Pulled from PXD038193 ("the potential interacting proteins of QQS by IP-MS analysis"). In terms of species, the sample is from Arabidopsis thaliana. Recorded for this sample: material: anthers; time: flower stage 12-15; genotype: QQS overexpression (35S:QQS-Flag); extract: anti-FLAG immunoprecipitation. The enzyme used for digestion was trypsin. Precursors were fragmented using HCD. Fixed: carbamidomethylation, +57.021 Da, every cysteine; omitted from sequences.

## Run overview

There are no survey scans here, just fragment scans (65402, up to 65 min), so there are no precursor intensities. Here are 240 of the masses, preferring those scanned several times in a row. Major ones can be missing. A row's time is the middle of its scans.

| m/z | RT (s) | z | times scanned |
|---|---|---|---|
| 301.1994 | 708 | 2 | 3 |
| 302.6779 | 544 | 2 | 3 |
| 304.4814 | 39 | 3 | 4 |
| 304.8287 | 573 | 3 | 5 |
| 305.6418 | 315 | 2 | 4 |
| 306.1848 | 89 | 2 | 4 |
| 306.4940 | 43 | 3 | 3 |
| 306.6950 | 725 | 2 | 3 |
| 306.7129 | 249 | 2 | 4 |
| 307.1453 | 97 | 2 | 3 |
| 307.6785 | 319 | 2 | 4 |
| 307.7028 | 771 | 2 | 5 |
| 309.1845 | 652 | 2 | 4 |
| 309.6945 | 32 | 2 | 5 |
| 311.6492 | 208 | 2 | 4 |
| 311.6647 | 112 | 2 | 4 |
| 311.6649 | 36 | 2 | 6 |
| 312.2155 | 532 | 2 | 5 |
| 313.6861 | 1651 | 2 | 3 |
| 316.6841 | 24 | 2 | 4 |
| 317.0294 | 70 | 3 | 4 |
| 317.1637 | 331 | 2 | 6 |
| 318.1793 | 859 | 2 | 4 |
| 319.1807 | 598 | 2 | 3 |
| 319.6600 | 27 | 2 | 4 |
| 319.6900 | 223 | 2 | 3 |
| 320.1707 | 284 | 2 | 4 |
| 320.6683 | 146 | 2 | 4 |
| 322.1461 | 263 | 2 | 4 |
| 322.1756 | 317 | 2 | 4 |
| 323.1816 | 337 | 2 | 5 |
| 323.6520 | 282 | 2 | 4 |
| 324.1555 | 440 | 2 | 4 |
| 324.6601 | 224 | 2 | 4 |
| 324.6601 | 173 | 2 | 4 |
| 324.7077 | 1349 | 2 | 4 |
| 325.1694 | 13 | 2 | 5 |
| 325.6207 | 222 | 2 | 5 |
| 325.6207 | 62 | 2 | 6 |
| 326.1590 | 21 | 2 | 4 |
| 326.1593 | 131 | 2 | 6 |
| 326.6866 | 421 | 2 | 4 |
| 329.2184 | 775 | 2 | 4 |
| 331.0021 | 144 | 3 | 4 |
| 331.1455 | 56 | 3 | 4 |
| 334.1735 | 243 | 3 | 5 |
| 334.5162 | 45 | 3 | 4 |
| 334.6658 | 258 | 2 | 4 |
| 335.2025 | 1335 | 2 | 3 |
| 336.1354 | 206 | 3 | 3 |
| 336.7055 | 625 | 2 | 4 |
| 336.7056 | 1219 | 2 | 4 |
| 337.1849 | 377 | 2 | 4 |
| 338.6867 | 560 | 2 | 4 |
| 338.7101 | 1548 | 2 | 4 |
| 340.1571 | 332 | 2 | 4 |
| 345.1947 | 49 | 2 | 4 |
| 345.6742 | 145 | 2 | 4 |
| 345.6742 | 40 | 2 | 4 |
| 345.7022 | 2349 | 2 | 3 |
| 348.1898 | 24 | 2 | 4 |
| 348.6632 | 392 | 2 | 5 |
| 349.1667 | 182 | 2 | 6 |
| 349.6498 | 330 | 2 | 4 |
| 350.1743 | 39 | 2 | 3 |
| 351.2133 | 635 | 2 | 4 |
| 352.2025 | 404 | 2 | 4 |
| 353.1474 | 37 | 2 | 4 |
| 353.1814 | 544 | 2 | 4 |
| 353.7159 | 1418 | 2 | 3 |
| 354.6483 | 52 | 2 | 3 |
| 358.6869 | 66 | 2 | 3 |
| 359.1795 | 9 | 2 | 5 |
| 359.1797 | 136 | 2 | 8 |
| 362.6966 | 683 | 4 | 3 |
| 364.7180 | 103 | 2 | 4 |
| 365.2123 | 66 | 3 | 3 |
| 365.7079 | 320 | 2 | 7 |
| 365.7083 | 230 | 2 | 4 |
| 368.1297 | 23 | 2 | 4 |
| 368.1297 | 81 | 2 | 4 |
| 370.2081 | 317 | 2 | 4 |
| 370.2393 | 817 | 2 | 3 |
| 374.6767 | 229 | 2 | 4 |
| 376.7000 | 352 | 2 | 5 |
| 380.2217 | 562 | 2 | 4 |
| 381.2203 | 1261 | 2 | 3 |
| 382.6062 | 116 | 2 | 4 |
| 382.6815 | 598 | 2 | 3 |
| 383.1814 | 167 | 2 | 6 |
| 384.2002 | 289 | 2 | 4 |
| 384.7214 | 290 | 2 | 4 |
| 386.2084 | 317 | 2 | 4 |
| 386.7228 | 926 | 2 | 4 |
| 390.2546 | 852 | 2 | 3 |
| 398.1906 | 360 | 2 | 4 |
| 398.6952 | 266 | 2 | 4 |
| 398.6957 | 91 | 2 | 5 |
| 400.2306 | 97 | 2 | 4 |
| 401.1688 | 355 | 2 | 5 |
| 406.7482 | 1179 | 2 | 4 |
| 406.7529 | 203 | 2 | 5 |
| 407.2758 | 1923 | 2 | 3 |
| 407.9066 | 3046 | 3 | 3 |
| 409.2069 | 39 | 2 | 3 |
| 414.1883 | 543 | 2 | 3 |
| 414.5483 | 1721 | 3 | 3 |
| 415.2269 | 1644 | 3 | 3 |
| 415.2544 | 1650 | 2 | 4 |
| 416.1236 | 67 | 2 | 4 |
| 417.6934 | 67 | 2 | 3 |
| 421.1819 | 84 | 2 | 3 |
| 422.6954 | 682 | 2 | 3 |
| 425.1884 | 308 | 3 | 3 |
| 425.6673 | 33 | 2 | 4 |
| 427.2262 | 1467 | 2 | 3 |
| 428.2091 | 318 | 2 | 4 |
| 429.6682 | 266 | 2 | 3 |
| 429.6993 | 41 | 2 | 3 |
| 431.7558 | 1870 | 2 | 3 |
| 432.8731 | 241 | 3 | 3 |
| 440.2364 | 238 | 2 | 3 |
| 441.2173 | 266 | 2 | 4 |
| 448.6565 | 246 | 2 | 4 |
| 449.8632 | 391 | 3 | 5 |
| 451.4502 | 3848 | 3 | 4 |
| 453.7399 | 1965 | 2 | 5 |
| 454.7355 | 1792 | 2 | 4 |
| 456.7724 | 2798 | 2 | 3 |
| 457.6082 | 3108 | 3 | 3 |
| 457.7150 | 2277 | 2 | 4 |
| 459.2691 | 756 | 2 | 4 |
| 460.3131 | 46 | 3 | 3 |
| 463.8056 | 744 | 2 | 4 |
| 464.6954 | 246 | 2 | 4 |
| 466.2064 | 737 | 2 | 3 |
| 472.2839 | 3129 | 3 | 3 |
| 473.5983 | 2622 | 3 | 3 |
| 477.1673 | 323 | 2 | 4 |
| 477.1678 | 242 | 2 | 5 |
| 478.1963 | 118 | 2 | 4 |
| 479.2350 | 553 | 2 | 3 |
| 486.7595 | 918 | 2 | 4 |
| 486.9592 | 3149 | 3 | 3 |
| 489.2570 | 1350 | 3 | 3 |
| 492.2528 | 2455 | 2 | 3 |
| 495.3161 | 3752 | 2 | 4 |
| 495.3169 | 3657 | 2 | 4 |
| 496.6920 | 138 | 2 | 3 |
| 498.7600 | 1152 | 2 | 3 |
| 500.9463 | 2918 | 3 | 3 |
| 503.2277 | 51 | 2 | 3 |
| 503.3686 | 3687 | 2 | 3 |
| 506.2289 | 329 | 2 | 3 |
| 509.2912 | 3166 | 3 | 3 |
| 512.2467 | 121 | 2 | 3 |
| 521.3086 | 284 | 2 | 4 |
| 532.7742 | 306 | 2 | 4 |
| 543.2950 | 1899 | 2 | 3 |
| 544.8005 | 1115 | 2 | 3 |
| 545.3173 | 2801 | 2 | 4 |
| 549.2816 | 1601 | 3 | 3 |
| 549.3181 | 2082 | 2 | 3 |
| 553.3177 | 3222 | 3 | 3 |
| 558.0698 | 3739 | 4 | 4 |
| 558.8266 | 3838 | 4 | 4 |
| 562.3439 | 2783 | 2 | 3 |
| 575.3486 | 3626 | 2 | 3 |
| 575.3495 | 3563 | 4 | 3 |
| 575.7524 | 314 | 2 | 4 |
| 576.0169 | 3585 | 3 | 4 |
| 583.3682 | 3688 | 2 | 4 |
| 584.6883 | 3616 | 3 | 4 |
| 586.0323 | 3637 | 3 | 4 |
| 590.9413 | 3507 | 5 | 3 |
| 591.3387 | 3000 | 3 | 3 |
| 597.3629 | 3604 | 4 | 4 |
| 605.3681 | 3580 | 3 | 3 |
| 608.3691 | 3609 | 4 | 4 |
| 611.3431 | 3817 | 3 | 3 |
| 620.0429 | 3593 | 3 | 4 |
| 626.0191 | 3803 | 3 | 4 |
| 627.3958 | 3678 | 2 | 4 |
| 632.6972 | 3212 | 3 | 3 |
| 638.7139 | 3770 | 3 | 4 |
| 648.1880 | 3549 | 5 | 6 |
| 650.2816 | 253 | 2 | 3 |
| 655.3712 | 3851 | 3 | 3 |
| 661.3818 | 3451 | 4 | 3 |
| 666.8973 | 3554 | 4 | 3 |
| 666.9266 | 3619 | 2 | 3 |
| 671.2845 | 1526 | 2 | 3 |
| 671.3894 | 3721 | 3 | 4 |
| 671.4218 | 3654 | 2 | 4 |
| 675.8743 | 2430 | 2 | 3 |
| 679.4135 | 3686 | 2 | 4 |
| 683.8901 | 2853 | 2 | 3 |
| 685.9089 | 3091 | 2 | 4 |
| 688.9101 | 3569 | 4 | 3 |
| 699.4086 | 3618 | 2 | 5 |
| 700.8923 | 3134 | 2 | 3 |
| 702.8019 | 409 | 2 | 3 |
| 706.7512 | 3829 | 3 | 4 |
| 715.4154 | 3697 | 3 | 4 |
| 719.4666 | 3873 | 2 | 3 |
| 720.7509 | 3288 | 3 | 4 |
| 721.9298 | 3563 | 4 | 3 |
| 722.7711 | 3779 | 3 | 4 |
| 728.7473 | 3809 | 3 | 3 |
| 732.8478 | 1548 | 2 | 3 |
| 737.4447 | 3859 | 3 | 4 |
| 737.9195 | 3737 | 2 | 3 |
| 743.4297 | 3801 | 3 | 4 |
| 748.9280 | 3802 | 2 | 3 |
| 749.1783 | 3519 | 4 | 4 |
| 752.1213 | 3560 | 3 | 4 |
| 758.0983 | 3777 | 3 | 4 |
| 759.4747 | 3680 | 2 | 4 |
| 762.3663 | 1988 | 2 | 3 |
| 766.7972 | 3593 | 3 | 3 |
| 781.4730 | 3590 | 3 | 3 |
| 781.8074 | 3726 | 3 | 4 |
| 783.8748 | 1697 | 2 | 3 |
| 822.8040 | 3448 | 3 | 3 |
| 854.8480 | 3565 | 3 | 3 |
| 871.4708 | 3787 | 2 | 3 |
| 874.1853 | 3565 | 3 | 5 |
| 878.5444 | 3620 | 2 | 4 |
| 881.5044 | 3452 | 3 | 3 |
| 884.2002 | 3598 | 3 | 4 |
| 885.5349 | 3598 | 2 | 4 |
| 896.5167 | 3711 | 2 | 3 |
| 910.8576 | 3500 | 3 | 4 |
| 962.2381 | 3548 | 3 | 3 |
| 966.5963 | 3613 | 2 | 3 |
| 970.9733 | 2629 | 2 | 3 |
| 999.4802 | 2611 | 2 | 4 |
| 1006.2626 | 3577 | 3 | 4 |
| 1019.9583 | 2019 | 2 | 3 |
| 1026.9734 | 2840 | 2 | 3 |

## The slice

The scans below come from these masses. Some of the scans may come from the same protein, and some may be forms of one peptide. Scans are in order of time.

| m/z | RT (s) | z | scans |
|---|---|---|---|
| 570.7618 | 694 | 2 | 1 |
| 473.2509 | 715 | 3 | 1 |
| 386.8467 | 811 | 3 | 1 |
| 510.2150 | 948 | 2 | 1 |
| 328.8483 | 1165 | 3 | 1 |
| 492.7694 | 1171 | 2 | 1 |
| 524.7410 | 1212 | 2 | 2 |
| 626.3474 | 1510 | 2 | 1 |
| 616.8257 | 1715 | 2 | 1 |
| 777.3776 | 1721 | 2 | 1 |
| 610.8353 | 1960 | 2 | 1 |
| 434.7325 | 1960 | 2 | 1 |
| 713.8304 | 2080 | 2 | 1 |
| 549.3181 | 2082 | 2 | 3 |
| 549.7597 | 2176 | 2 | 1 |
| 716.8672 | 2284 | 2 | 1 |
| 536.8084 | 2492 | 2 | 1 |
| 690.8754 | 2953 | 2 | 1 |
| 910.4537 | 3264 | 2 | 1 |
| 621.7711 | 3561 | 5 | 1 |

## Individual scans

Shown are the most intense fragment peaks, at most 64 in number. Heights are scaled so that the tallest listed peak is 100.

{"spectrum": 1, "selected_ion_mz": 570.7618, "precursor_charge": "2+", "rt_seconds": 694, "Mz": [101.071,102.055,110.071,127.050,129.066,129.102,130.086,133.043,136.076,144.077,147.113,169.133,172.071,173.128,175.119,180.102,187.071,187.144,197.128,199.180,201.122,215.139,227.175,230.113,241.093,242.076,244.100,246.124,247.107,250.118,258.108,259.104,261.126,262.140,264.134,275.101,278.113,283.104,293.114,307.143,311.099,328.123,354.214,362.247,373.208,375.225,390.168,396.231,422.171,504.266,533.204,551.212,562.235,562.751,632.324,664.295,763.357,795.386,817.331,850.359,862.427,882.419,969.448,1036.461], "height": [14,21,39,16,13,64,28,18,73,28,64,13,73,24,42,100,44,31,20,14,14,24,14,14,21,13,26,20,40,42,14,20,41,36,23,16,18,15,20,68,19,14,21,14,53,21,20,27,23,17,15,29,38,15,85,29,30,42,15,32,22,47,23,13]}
Peak annotations: 147.113 (y1); 262.140 (y2); 375.225 (y3); 504.266 (y4); 632.324 (y6); 795.386 (y7); 882.419 (y8); 969.448 (y9); 172.071 (b2); 259.104 (b3); 129.102 (y1-H2O); 130.086 (y1-NH3); 241.093 (b3-H2O); 242.076 (b3-NH3); 328.123 (b4-H2O); 144.077 (a2); 258.108 (int. GAE); 102.055 (imm E); 136.076 (imm Y)
Sequences that fit:
1. NGSSYGAEIDK (99%)
Source protein: At4g01897 (At4g01897, Q8LC12)

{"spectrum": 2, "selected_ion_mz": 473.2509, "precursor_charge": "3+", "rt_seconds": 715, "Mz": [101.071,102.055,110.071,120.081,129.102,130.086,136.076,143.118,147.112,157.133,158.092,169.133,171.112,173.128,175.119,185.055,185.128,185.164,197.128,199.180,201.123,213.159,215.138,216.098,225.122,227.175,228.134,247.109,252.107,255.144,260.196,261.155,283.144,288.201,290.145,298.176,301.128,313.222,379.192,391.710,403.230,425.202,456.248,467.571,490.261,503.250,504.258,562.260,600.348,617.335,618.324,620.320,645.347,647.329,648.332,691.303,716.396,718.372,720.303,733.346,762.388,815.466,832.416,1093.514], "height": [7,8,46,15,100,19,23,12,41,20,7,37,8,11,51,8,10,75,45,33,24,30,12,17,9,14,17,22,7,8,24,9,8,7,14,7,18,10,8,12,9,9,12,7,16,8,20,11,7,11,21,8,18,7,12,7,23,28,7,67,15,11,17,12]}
Peak annotations: 147.112 (y1); 425.202 (y3); 562.260 (y4); 691.303 (y5); 1093.514 (y9); 129.102 (y1-H2O); 130.086 (y1-NH3); 467.571 (parent-NH3^3); 102.055 (imm E); 110.071 (imm H); 136.076 (imm Y)
Sequences that fit:
1. KPVTSTLEHYDK (90%)
Source protein: Homoserine dehydrogenase (At5g21060, F4K6Y9)

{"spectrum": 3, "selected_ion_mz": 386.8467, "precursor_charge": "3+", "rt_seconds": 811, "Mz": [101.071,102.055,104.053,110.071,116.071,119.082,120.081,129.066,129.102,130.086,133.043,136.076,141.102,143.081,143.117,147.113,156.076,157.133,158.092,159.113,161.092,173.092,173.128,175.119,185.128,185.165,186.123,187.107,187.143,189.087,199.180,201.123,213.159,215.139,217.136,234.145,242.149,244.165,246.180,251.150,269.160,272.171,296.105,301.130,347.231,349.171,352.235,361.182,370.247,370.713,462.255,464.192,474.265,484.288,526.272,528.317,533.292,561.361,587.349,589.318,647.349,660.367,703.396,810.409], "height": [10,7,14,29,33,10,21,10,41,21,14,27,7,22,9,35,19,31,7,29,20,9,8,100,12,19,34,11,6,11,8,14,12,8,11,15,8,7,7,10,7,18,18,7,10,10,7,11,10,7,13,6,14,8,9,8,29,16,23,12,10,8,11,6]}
Peak annotations: 147.113 (y1); 234.145 (y2); 347.231 (y3); 484.288 (y4); 647.349 (y5); 810.409 (y6); 189.087 (b2); 129.102 (y1-H2O); 130.086 (y1-NH3); 161.092 (a2); 110.071 (imm H); 133.043 (imm C(cam)); 136.076 (imm Y)
Sequences that fit:
1. STCYYHLSK (99%)
Source protein: At4g01897 (At4g01897, Q8LC12)

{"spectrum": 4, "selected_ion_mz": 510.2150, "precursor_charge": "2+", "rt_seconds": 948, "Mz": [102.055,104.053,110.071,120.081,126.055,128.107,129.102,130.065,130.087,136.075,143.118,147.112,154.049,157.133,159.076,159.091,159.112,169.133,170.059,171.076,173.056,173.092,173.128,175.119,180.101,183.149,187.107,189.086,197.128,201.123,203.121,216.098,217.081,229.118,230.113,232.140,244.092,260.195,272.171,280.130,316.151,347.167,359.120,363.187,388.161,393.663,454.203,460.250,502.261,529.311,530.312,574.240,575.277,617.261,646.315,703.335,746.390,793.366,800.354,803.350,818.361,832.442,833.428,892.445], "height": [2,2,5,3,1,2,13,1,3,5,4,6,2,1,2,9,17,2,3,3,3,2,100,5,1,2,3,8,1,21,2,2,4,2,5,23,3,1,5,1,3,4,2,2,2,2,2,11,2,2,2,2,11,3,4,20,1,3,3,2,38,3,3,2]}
Peak annotations: none
Sequences that fit: not identified

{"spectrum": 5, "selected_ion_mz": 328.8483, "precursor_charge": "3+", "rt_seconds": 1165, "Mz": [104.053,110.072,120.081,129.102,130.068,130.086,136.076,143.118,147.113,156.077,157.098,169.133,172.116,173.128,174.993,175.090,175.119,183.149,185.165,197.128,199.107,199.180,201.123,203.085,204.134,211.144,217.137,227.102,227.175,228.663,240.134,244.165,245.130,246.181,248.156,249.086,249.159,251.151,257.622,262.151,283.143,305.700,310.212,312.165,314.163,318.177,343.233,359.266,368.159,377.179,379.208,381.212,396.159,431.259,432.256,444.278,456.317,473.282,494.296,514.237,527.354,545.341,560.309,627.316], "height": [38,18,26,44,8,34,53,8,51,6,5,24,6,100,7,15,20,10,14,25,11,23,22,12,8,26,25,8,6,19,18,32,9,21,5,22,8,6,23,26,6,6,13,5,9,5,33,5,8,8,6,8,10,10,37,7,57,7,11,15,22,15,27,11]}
Peak annotations: 175.119 (y1); 262.151 (y2); 377.179 (y3); 514.237 (y4); 257.622 (y4^2); 627.316 (y5); 314.163 (y5^2); 245.130 (b2); 217.137 (a2); 104.053 (imm M); 110.072 (imm H)
Sequences that fit:
1. LMLLHDSR (99%)
Source protein: hypothetical protein (AN1_LOCUS7097, A0A654ESB3)

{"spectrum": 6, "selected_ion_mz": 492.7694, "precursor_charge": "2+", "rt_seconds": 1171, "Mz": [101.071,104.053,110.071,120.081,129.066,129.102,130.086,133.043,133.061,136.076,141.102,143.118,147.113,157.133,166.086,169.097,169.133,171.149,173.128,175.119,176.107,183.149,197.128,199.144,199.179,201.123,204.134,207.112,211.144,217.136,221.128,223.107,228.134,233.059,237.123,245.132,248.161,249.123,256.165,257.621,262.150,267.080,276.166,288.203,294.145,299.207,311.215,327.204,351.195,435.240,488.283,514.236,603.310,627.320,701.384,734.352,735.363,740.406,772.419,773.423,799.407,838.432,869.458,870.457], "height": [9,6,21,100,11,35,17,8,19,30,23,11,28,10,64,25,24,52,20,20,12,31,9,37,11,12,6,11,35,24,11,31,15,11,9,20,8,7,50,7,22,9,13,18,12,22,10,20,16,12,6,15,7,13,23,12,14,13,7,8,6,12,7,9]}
The same neutral mass as scan 5, at another charge and at about the same time. Shared peaks include scan 5's b2, y1, y2, y4, y4^2 and y5.
Peak annotations: 175.119 (y1); 262.150 (y2); 514.236 (y4); 257.621 (y4^2); 627.320 (y5); 740.406 (y6); 245.132 (b2); 217.136 (a2); 104.053 (imm M); 110.071 (imm H)
Sequences that fit:
1. LMLLHDSR (90%)
Source protein: hypothetical protein (AN1_LOCUS7097, A0A654ESB3)

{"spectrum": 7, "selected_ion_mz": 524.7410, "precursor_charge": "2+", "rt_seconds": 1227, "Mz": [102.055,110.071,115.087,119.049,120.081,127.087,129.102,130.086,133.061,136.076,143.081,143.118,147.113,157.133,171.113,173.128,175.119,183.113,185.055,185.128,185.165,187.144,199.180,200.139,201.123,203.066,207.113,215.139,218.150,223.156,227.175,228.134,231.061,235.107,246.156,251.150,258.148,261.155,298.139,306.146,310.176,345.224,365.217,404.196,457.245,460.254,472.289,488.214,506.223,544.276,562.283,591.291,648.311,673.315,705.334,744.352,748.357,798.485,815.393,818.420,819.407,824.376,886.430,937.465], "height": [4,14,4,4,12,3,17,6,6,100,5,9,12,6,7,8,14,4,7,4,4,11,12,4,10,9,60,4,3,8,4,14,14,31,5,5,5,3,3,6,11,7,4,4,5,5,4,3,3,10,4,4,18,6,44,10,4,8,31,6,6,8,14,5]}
Peak annotations: 175.119 (y1); 246.156 (y2); 345.224 (y3); 460.254 (y4); 591.291 (y5); 648.311 (y6); 705.334 (y7); 818.420 (y8); 231.061 (b2); 203.066 (a2)
Sequences that fit:
1. DDLGGMDVAR (99%)
Source protein: Homoserine dehydrogenase (At5g21060, F4K6Y9)

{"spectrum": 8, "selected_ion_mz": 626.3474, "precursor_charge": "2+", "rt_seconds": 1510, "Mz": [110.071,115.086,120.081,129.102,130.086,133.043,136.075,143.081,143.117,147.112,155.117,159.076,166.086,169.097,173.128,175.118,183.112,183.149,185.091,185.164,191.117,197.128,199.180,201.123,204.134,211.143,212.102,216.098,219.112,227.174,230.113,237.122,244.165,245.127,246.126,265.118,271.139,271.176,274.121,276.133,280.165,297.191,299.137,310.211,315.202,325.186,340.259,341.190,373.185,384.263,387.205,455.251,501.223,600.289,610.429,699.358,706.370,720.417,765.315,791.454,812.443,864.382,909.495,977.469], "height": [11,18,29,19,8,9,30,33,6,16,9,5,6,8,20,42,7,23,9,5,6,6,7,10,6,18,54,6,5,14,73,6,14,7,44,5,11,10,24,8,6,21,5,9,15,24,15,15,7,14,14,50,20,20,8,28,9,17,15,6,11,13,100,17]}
Peak annotations: 147.112 (y1); 204.134 (y2); 341.190 (y3); 501.223 (y4); 600.289 (y5); 699.358 (y6); 812.443 (y7); 909.495 (y8); 455.251 (y8^2); 143.081 (b2); 230.113 (b3); 129.102 (y1-H2O); 130.086 (y1-NH3); 212.102 (b3-H2O); 325.186 (b4-H2O); 115.086 (a2); 159.076 (int. AS); 173.128 (int. SL-CO); 183.112 (int. SL-H2O); 183.149 (int. LP-CO); 201.123 (int. SL); 211.143 (int. LP); 310.211 (int. PIV); 706.370 (int. PIVVCH); 110.071 (imm H); 133.043 (imm C(cam))
Sequences that fit:
1. AASLPIVVCHGK (99%)
Source protein: Phospholipase/carboxylesterase/thioesterase domain-containing protein (C24_LOCUS22692, A0A5S9Y6D6)

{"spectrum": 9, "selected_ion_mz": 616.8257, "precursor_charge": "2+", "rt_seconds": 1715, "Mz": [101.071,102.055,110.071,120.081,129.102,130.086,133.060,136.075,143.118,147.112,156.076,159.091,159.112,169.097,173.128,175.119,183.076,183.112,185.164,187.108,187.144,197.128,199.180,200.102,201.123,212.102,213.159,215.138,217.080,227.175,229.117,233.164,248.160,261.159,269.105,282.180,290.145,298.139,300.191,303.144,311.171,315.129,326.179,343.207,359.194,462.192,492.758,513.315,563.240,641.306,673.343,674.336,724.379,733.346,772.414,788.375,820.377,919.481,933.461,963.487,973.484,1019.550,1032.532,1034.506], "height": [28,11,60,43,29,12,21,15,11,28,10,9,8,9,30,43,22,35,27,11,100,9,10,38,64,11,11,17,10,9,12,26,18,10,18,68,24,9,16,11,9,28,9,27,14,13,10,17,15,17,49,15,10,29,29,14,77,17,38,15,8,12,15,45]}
Peak annotations: 175.119 (y1); 290.145 (y2); 462.192 (y4); 563.240 (y5); 733.346 (y7); 820.377 (y8); 933.461 (y9); 1032.532 (y10); 201.123 (b2); 300.191 (b3); 183.112 (b2-H2O); 282.180 (b3-H2O); 173.128 (a2); 359.194 (int. SGLT)
Sequences that fit:
1. VTVISGLTGDDR (99%)
Source protein: F14L17.11 protein (F14L17.11, Q9M9S8)
Another precursor seems to contribute: AQDFVCGLPAR, charge 2, m/z 617.30; its peaks: 200.102 (b2); 315.129 (b3); 343.207 (y3); 513.315 (y5); 673.343 (y6); 772.414 (y7); 919.481 (y8); 1034.506 (y9)

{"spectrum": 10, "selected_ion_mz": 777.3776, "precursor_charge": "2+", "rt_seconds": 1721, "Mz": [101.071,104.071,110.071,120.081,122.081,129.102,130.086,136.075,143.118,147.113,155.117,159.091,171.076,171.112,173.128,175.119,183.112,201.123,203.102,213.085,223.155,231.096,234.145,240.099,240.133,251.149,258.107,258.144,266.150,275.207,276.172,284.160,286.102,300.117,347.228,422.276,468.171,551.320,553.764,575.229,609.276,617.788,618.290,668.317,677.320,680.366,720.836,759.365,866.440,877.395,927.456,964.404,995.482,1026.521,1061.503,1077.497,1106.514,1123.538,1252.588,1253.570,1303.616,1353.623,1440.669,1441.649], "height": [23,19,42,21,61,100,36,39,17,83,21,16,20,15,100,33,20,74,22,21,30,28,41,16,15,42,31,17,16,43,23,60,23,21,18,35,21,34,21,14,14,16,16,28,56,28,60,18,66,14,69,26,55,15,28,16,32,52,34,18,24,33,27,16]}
Peak annotations: 147.113 (y1); 275.207 (y2); 422.276 (y3); 551.320 (y4); 680.366 (y5); 866.440 (y6); 995.482 (y7); 1123.538 (y8); 1252.588 (y9); 1353.623 (y10); 677.320 (y10^2); 1440.669 (y11); 720.836 (y11^2); 201.123 (b2); 129.102 (y1-H2O); 130.086 (y1-NH3); 1106.514 (y8-NH3); 553.764 (y8-NH3^2); 617.788 (y9-H2O^2); 618.290 (y9-NH3^2); 668.317 (y10-H2O^2); 183.112 (b2-H2O); 284.160 (b3-H2O); 173.128 (a2); 203.102 (int. TE-CO); 213.085 (int. TE-H2O); 231.096 (int. TE); 240.099 (int. EQ-H2O); 258.107 (int. EQ); 276.172 (int. FK); 101.071 (imm Q); 120.081 (imm F); 159.091 (imm W)
Sequences that fit:
1. ISTEQEWEEFKK (99%)
Source protein: At4g01897 (At4g01897, Q8LC12)

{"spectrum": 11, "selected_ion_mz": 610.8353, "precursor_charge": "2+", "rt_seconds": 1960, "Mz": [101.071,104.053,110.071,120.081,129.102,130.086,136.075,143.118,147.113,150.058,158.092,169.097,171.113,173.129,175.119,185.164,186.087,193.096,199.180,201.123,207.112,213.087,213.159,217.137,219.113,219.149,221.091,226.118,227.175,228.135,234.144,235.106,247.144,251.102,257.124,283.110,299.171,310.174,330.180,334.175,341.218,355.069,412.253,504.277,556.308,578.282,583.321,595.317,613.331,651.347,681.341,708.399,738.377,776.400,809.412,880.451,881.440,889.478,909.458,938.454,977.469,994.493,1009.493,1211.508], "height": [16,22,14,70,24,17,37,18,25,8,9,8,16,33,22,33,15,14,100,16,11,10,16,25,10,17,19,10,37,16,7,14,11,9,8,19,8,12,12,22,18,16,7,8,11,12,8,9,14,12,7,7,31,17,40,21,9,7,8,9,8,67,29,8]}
Peak annotations: 175.119 (y1); 504.277 (y4); 651.347 (y5); 738.377 (y6); 809.412 (y7); 880.451 (y8); 994.493 (y9); 227.175 (b2); 341.218 (b3); 412.253 (b4); 158.092 (y1-NH3); 977.469 (y9-NH3); 199.180 (a2); 257.124 (int. NAA); 299.171 (int. INA); 120.081 (imm F)
Sequences that fit:
1. IINAASFTVER (99%)
Source protein: DNA-directed RNA polymerases II, IV and V subunit 11 (NRPB11, Q38859)

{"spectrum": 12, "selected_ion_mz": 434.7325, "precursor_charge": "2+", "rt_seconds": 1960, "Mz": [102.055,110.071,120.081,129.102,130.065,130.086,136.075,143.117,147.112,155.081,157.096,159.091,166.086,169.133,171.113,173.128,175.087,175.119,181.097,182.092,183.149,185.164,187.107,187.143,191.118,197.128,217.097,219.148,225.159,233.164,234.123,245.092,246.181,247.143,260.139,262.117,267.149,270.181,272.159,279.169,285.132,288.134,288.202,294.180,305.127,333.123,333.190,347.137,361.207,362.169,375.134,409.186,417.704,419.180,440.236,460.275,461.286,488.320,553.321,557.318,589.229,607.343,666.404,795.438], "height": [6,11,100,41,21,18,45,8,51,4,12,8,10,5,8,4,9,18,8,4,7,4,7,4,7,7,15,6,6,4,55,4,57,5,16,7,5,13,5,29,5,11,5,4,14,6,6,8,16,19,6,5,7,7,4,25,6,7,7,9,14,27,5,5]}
Peak annotations: 147.112 (y1); 246.181 (y2); 361.207 (y3); 460.275 (y4); 607.343 (y5); 262.117 (b2); 409.186 (b3); 129.102 (y1-H2O); 130.086 (y1-NH3); 245.092 (b2-NH3); 234.123 (a2); 219.148 (int. FV-CO); 247.143 (int. FV); 362.169 (int. FVD); 120.081 (imm F)
Sequences that fit:
1. NFFVDVK (99%)
Source protein: At4g01897 (At4g01897, Q8LC12)

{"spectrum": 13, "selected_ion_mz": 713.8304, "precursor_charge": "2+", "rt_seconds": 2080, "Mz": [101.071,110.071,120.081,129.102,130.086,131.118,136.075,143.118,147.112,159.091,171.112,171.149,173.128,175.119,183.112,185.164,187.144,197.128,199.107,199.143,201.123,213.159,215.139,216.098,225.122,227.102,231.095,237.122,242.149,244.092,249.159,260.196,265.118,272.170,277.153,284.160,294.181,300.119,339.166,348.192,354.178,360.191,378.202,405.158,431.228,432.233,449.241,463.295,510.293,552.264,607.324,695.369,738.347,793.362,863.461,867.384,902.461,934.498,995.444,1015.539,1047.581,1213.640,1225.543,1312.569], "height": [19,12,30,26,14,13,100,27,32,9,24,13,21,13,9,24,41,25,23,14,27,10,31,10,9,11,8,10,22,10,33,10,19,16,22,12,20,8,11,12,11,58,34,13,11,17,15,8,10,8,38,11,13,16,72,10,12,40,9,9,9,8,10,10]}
Peak annotations: 147.112 (y1); 294.181 (y2); 552.264 (y4); 738.347 (y5); 867.384 (y6); 995.444 (y7); 1225.543 (y9); 1312.569 (y10); 201.123 (b2); 129.102 (y1-H2O); 130.086 (y1-NH3); 277.153 (y2-NH3); 183.112 (b2-H2O); 284.160 (b3-H2O); 173.128 (a2); 101.071 (imm Q); 120.081 (imm F); 159.091 (imm W)
Sequences that fit:
1. ISTEQEWEEFK as its M+1 isotope (99%)
Source protein: At4g01897 (At4g01897, Q8LC12)

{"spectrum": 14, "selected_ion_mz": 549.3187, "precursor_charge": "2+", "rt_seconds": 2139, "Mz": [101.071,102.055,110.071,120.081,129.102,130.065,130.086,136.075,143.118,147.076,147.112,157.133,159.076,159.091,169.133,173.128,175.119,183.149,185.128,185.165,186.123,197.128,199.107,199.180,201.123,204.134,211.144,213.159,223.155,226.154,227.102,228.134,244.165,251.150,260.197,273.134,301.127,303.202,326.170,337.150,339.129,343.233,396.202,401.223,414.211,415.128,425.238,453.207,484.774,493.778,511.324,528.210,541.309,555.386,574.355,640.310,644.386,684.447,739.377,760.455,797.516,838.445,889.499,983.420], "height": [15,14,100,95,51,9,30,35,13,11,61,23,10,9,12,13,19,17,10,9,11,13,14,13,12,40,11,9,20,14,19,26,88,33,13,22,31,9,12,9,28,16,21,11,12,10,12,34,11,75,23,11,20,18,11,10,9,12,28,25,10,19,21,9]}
Peak annotations: 147.112 (y1); 260.197 (y2); 797.516 (y7); 301.127 (b2); 414.211 (b3); 739.377 (b6); 838.445 (b7); 129.102 (y1-H2O); 130.086 (y1-NH3); 396.202 (b3-H2O); 273.134 (a2); 326.170 (int. PID); 425.238 (int. PIDV); 110.071 (imm H); 136.075 (imm Y)
Sequences that fit:
1. HYLPIDVIK (99%)
Source protein: Beta-hexosaminidase 1 (HEXO1, A7WM73)

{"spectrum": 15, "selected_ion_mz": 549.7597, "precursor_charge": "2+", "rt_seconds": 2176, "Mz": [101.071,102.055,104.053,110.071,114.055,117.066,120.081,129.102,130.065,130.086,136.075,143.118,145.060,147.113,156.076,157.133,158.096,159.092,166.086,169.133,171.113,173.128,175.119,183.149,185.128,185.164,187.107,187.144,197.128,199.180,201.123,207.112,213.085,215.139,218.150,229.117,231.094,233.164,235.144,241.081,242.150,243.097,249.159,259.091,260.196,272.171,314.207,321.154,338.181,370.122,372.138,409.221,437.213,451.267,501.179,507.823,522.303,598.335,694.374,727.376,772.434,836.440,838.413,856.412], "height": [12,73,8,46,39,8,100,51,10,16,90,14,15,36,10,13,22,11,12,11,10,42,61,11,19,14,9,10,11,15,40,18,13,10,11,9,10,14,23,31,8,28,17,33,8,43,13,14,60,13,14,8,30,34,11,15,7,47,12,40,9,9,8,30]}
Peak annotations: 175.119 (y1); 338.181 (y2); 451.267 (y3); 598.335 (y4); 727.376 (y5); 856.412 (y6); 114.055 (b1); 243.097 (b2); 372.138 (b3); 501.179 (b4); 321.154 (y2-NH3); 838.413 (y6-H2O); 102.055 (imm E); 120.081 (imm F); 136.075 (imm Y)
Sequences that fit:
1. (+42.01)-AEEEFIYR (99%)
Source protein: At4g01897 (At4g01897, Q8LC12)

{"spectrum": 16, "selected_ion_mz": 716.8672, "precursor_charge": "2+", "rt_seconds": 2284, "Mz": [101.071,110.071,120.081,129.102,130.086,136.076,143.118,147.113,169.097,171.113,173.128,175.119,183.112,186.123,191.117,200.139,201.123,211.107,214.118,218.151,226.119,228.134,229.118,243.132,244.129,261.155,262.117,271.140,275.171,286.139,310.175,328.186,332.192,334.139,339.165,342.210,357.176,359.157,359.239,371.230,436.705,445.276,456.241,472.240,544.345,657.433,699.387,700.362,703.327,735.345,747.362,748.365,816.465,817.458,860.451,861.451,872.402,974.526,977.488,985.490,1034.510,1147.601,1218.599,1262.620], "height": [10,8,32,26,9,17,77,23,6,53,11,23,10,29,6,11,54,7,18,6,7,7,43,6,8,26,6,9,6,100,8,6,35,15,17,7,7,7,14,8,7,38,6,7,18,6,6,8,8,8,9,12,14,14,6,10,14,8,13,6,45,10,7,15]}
Peak annotations: 147.113 (y1); 261.155 (y2); 332.192 (y3); 445.276 (y4); 544.345 (y5); 657.433 (y6); 817.458 (y7); 977.488 (y8); 1034.510 (y9); 1147.601 (y10); 1262.620 (y11); 171.113 (b2); 286.139 (b3); 456.241 (b5); 129.102 (y1-H2O); 130.086 (y1-NH3); 244.129 (y2-NH3); 143.118 (a2); 201.123 (int. DL-CO); 229.118 (int. DL); 328.186 (int. VDL)
Sequences that fit:
1. AVDLGCCIVLANK (99%)
Source protein: Homoserine dehydrogenase (At5g21060, F4K6Y9)

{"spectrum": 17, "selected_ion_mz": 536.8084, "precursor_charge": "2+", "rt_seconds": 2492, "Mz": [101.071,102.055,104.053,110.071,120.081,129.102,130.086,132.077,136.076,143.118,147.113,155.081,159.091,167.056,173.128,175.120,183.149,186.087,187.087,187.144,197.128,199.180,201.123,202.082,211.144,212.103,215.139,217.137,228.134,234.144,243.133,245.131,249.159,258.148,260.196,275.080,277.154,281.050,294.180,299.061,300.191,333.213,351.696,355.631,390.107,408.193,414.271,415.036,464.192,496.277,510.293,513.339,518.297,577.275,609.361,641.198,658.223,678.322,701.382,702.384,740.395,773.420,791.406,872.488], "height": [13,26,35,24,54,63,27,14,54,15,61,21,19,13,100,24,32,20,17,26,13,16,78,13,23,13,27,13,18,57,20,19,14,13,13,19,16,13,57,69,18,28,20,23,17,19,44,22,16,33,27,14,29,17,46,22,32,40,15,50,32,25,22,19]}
Peak annotations: 147.113 (y1); 260.196 (y2); 702.384 (y6); 351.696 (y6^2); 773.420 (y7); 872.488 (y8); 201.123 (b2); 300.191 (b3); 129.102 (y1-H2O); 130.086 (y1-NH3); 173.128 (a2); 104.053 (imm M)
Sequences that fit:
1. SLVAPMDVLK (99%)
Source protein: Homoserine dehydrogenase (At5g21060, F4K6Y9)
Another precursor seems to contribute: NCDPNGPLMLYVSK, charge 3, m/z 536.59; its peaks: 234.144 (y2); 275.080 (b2); 333.213 (y3); 390.107 (b3); 496.277 (y4); 609.361 (y5); 658.223 (b6); 740.395 (y6)

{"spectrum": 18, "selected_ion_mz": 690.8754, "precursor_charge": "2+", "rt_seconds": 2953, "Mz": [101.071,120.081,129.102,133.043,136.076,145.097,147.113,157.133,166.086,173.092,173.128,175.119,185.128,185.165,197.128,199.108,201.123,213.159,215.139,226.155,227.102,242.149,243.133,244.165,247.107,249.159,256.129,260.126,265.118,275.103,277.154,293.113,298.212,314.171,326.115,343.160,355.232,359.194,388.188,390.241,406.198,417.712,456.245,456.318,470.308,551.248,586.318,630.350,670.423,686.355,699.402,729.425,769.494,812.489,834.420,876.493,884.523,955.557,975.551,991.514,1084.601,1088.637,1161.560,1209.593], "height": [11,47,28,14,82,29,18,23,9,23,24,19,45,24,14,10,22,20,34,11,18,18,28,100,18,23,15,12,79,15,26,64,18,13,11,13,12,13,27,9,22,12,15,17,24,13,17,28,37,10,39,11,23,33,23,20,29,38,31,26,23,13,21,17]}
Peak annotations: 147.113 (y1); 244.165 (y2); 359.194 (y3); 586.318 (y5); 699.402 (y6); 812.489 (y7); 975.551 (y8); 1088.637 (y9); 293.113 (b2); 406.198 (b3); 129.102 (y1-H2O); 226.155 (y2-H2O); 275.103 (b2-H2O); 388.188 (b3-H2O); 551.248 (b4-H2O); 265.118 (a2); 343.160 (int. QVD); 355.232 (int. LLQ); 390.241 (int. LYL); 456.245 (int. LQVD); 101.071 (imm Q); 136.076 (imm Y)
Sequences that fit:
1. EYLYLLQVDPK (99%)
Source protein: At4g01897 (At4g01897, Q8LC12)

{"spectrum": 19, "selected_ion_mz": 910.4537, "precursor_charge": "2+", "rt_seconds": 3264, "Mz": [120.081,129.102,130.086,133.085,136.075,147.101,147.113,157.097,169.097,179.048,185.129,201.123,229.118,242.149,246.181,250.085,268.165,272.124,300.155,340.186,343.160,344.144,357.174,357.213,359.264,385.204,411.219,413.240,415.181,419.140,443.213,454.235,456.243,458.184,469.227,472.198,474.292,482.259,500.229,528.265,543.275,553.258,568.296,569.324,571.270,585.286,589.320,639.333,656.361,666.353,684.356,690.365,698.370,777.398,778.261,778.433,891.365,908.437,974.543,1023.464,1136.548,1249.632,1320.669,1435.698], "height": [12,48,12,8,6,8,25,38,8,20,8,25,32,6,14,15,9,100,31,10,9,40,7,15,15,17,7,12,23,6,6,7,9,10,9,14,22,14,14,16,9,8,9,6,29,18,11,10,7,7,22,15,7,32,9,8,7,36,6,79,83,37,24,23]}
Peak annotations: 147.113 (y1); 246.181 (y2); 359.264 (y3); 474.292 (y4); 589.320 (y5); 690.365 (y6); 777.398 (y7); 908.437 (y8); 1023.464 (y9); 1136.548 (y10); 1249.632 (y11); 1320.669 (y12); 1435.698 (y13); 157.097 (b2); 272.124 (b3); 385.204 (b4); 500.229 (b5); 571.270 (b6); 684.356 (b7); 130.086 (y1-NH3); 553.258 (b6-H2O); 129.102 (a2); 357.213 (a4); 543.275 (a6); 656.361 (a7); 185.129 (int. AL); 201.123 (int. DL-CO); 229.118 (int. DL); 300.155 (int. LDA); 344.144 (int. DLD); 413.240 (int. LDAL); 415.181 (int. DLDA); 419.140 (int. STDD); 443.213 (int. VDLD)
Sequences that fit:
1. GVDLDALLDMSTDDLVK (99%)
Source protein: Small ribosomal subunit protein uS19u (RPS15A, Q08112) (or a close relative)

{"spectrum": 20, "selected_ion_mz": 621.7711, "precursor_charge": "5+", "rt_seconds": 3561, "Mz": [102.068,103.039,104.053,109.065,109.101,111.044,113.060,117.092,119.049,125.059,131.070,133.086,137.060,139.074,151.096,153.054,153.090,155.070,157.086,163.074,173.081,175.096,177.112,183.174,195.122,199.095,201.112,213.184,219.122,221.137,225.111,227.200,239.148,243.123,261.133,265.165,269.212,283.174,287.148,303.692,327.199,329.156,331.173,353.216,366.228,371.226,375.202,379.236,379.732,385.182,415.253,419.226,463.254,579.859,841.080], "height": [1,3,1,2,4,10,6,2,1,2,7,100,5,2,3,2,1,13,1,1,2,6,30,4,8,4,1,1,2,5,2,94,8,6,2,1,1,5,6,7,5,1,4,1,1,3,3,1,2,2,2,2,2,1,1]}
Peak annotations: none
Sequences that fit: none found

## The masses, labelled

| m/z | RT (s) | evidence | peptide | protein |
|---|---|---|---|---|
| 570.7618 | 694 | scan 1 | NGSSYGAEIDK | At4g01897 (Q8LC12) |
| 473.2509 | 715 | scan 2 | KPVTSTLEHYDK | Homoserine dehydrogenase (F4K6Y9) |
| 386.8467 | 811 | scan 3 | STCYYHLSK | At4g01897 (Q8LC12) |
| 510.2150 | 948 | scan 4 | unknown | - |
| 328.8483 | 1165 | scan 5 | LMLLHDSR | hypothetical protein (A0A654ESB3) |
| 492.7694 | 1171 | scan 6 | LMLLHDSR | hypothetical protein (A0A654ESB3) |
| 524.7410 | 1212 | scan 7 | DDLGGMDVAR | Homoserine dehydrogenase (F4K6Y9) |
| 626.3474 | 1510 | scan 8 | AASLPIVVCHGK | Phospholipase/carboxylesterase/thioesterase domain-containing protein (A0A5S9Y6D6) |
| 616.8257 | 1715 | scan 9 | VTVISGLTGDDR | F14L17.11 |
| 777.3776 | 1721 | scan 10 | ISTEQEWEEFKK | At4g01897 (Q8LC12) |
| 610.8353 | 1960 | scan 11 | IINAASFTVER | NRPB11 |
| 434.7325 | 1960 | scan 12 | NFFVDVK | At4g01897 (Q8LC12) |
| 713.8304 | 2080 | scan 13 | ISTEQEWEEFK as its M+1 isotope | At4g01897 (Q8LC12) |
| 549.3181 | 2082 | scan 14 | HYLPIDVIK | HEXO1 |
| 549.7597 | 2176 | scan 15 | (+42.01)-AEEEFIYR | At4g01897 (Q8LC12) |
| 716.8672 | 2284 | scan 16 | AVDLGCCIVLANK | Homoserine dehydrogenase (F4K6Y9) |
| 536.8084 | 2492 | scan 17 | SLVAPMDVLK | Homoserine dehydrogenase (F4K6Y9) |
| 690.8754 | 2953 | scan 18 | EYLYLLQVDPK | At4g01897 (Q8LC12) |
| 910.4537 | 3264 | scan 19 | GVDLDALLDMSTDDLVK | RPS15A (or a close relative) |
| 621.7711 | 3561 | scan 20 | unknown | - |

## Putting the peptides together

- Scans 1, 3, 10, 12, 13, 15 and 18: 7 peptides of At4g01897 (At4g01897, Q8LC12). These scans cover residues 2-41 and 51-68 of its 122 residues.
- Scans 2, 7, 16 and 17: 4 peptides of Homoserine dehydrogenase (At5g21060, F4K6Y9). These scans cover residues 46-55, 130-154 and 231-240 of its 378 residues.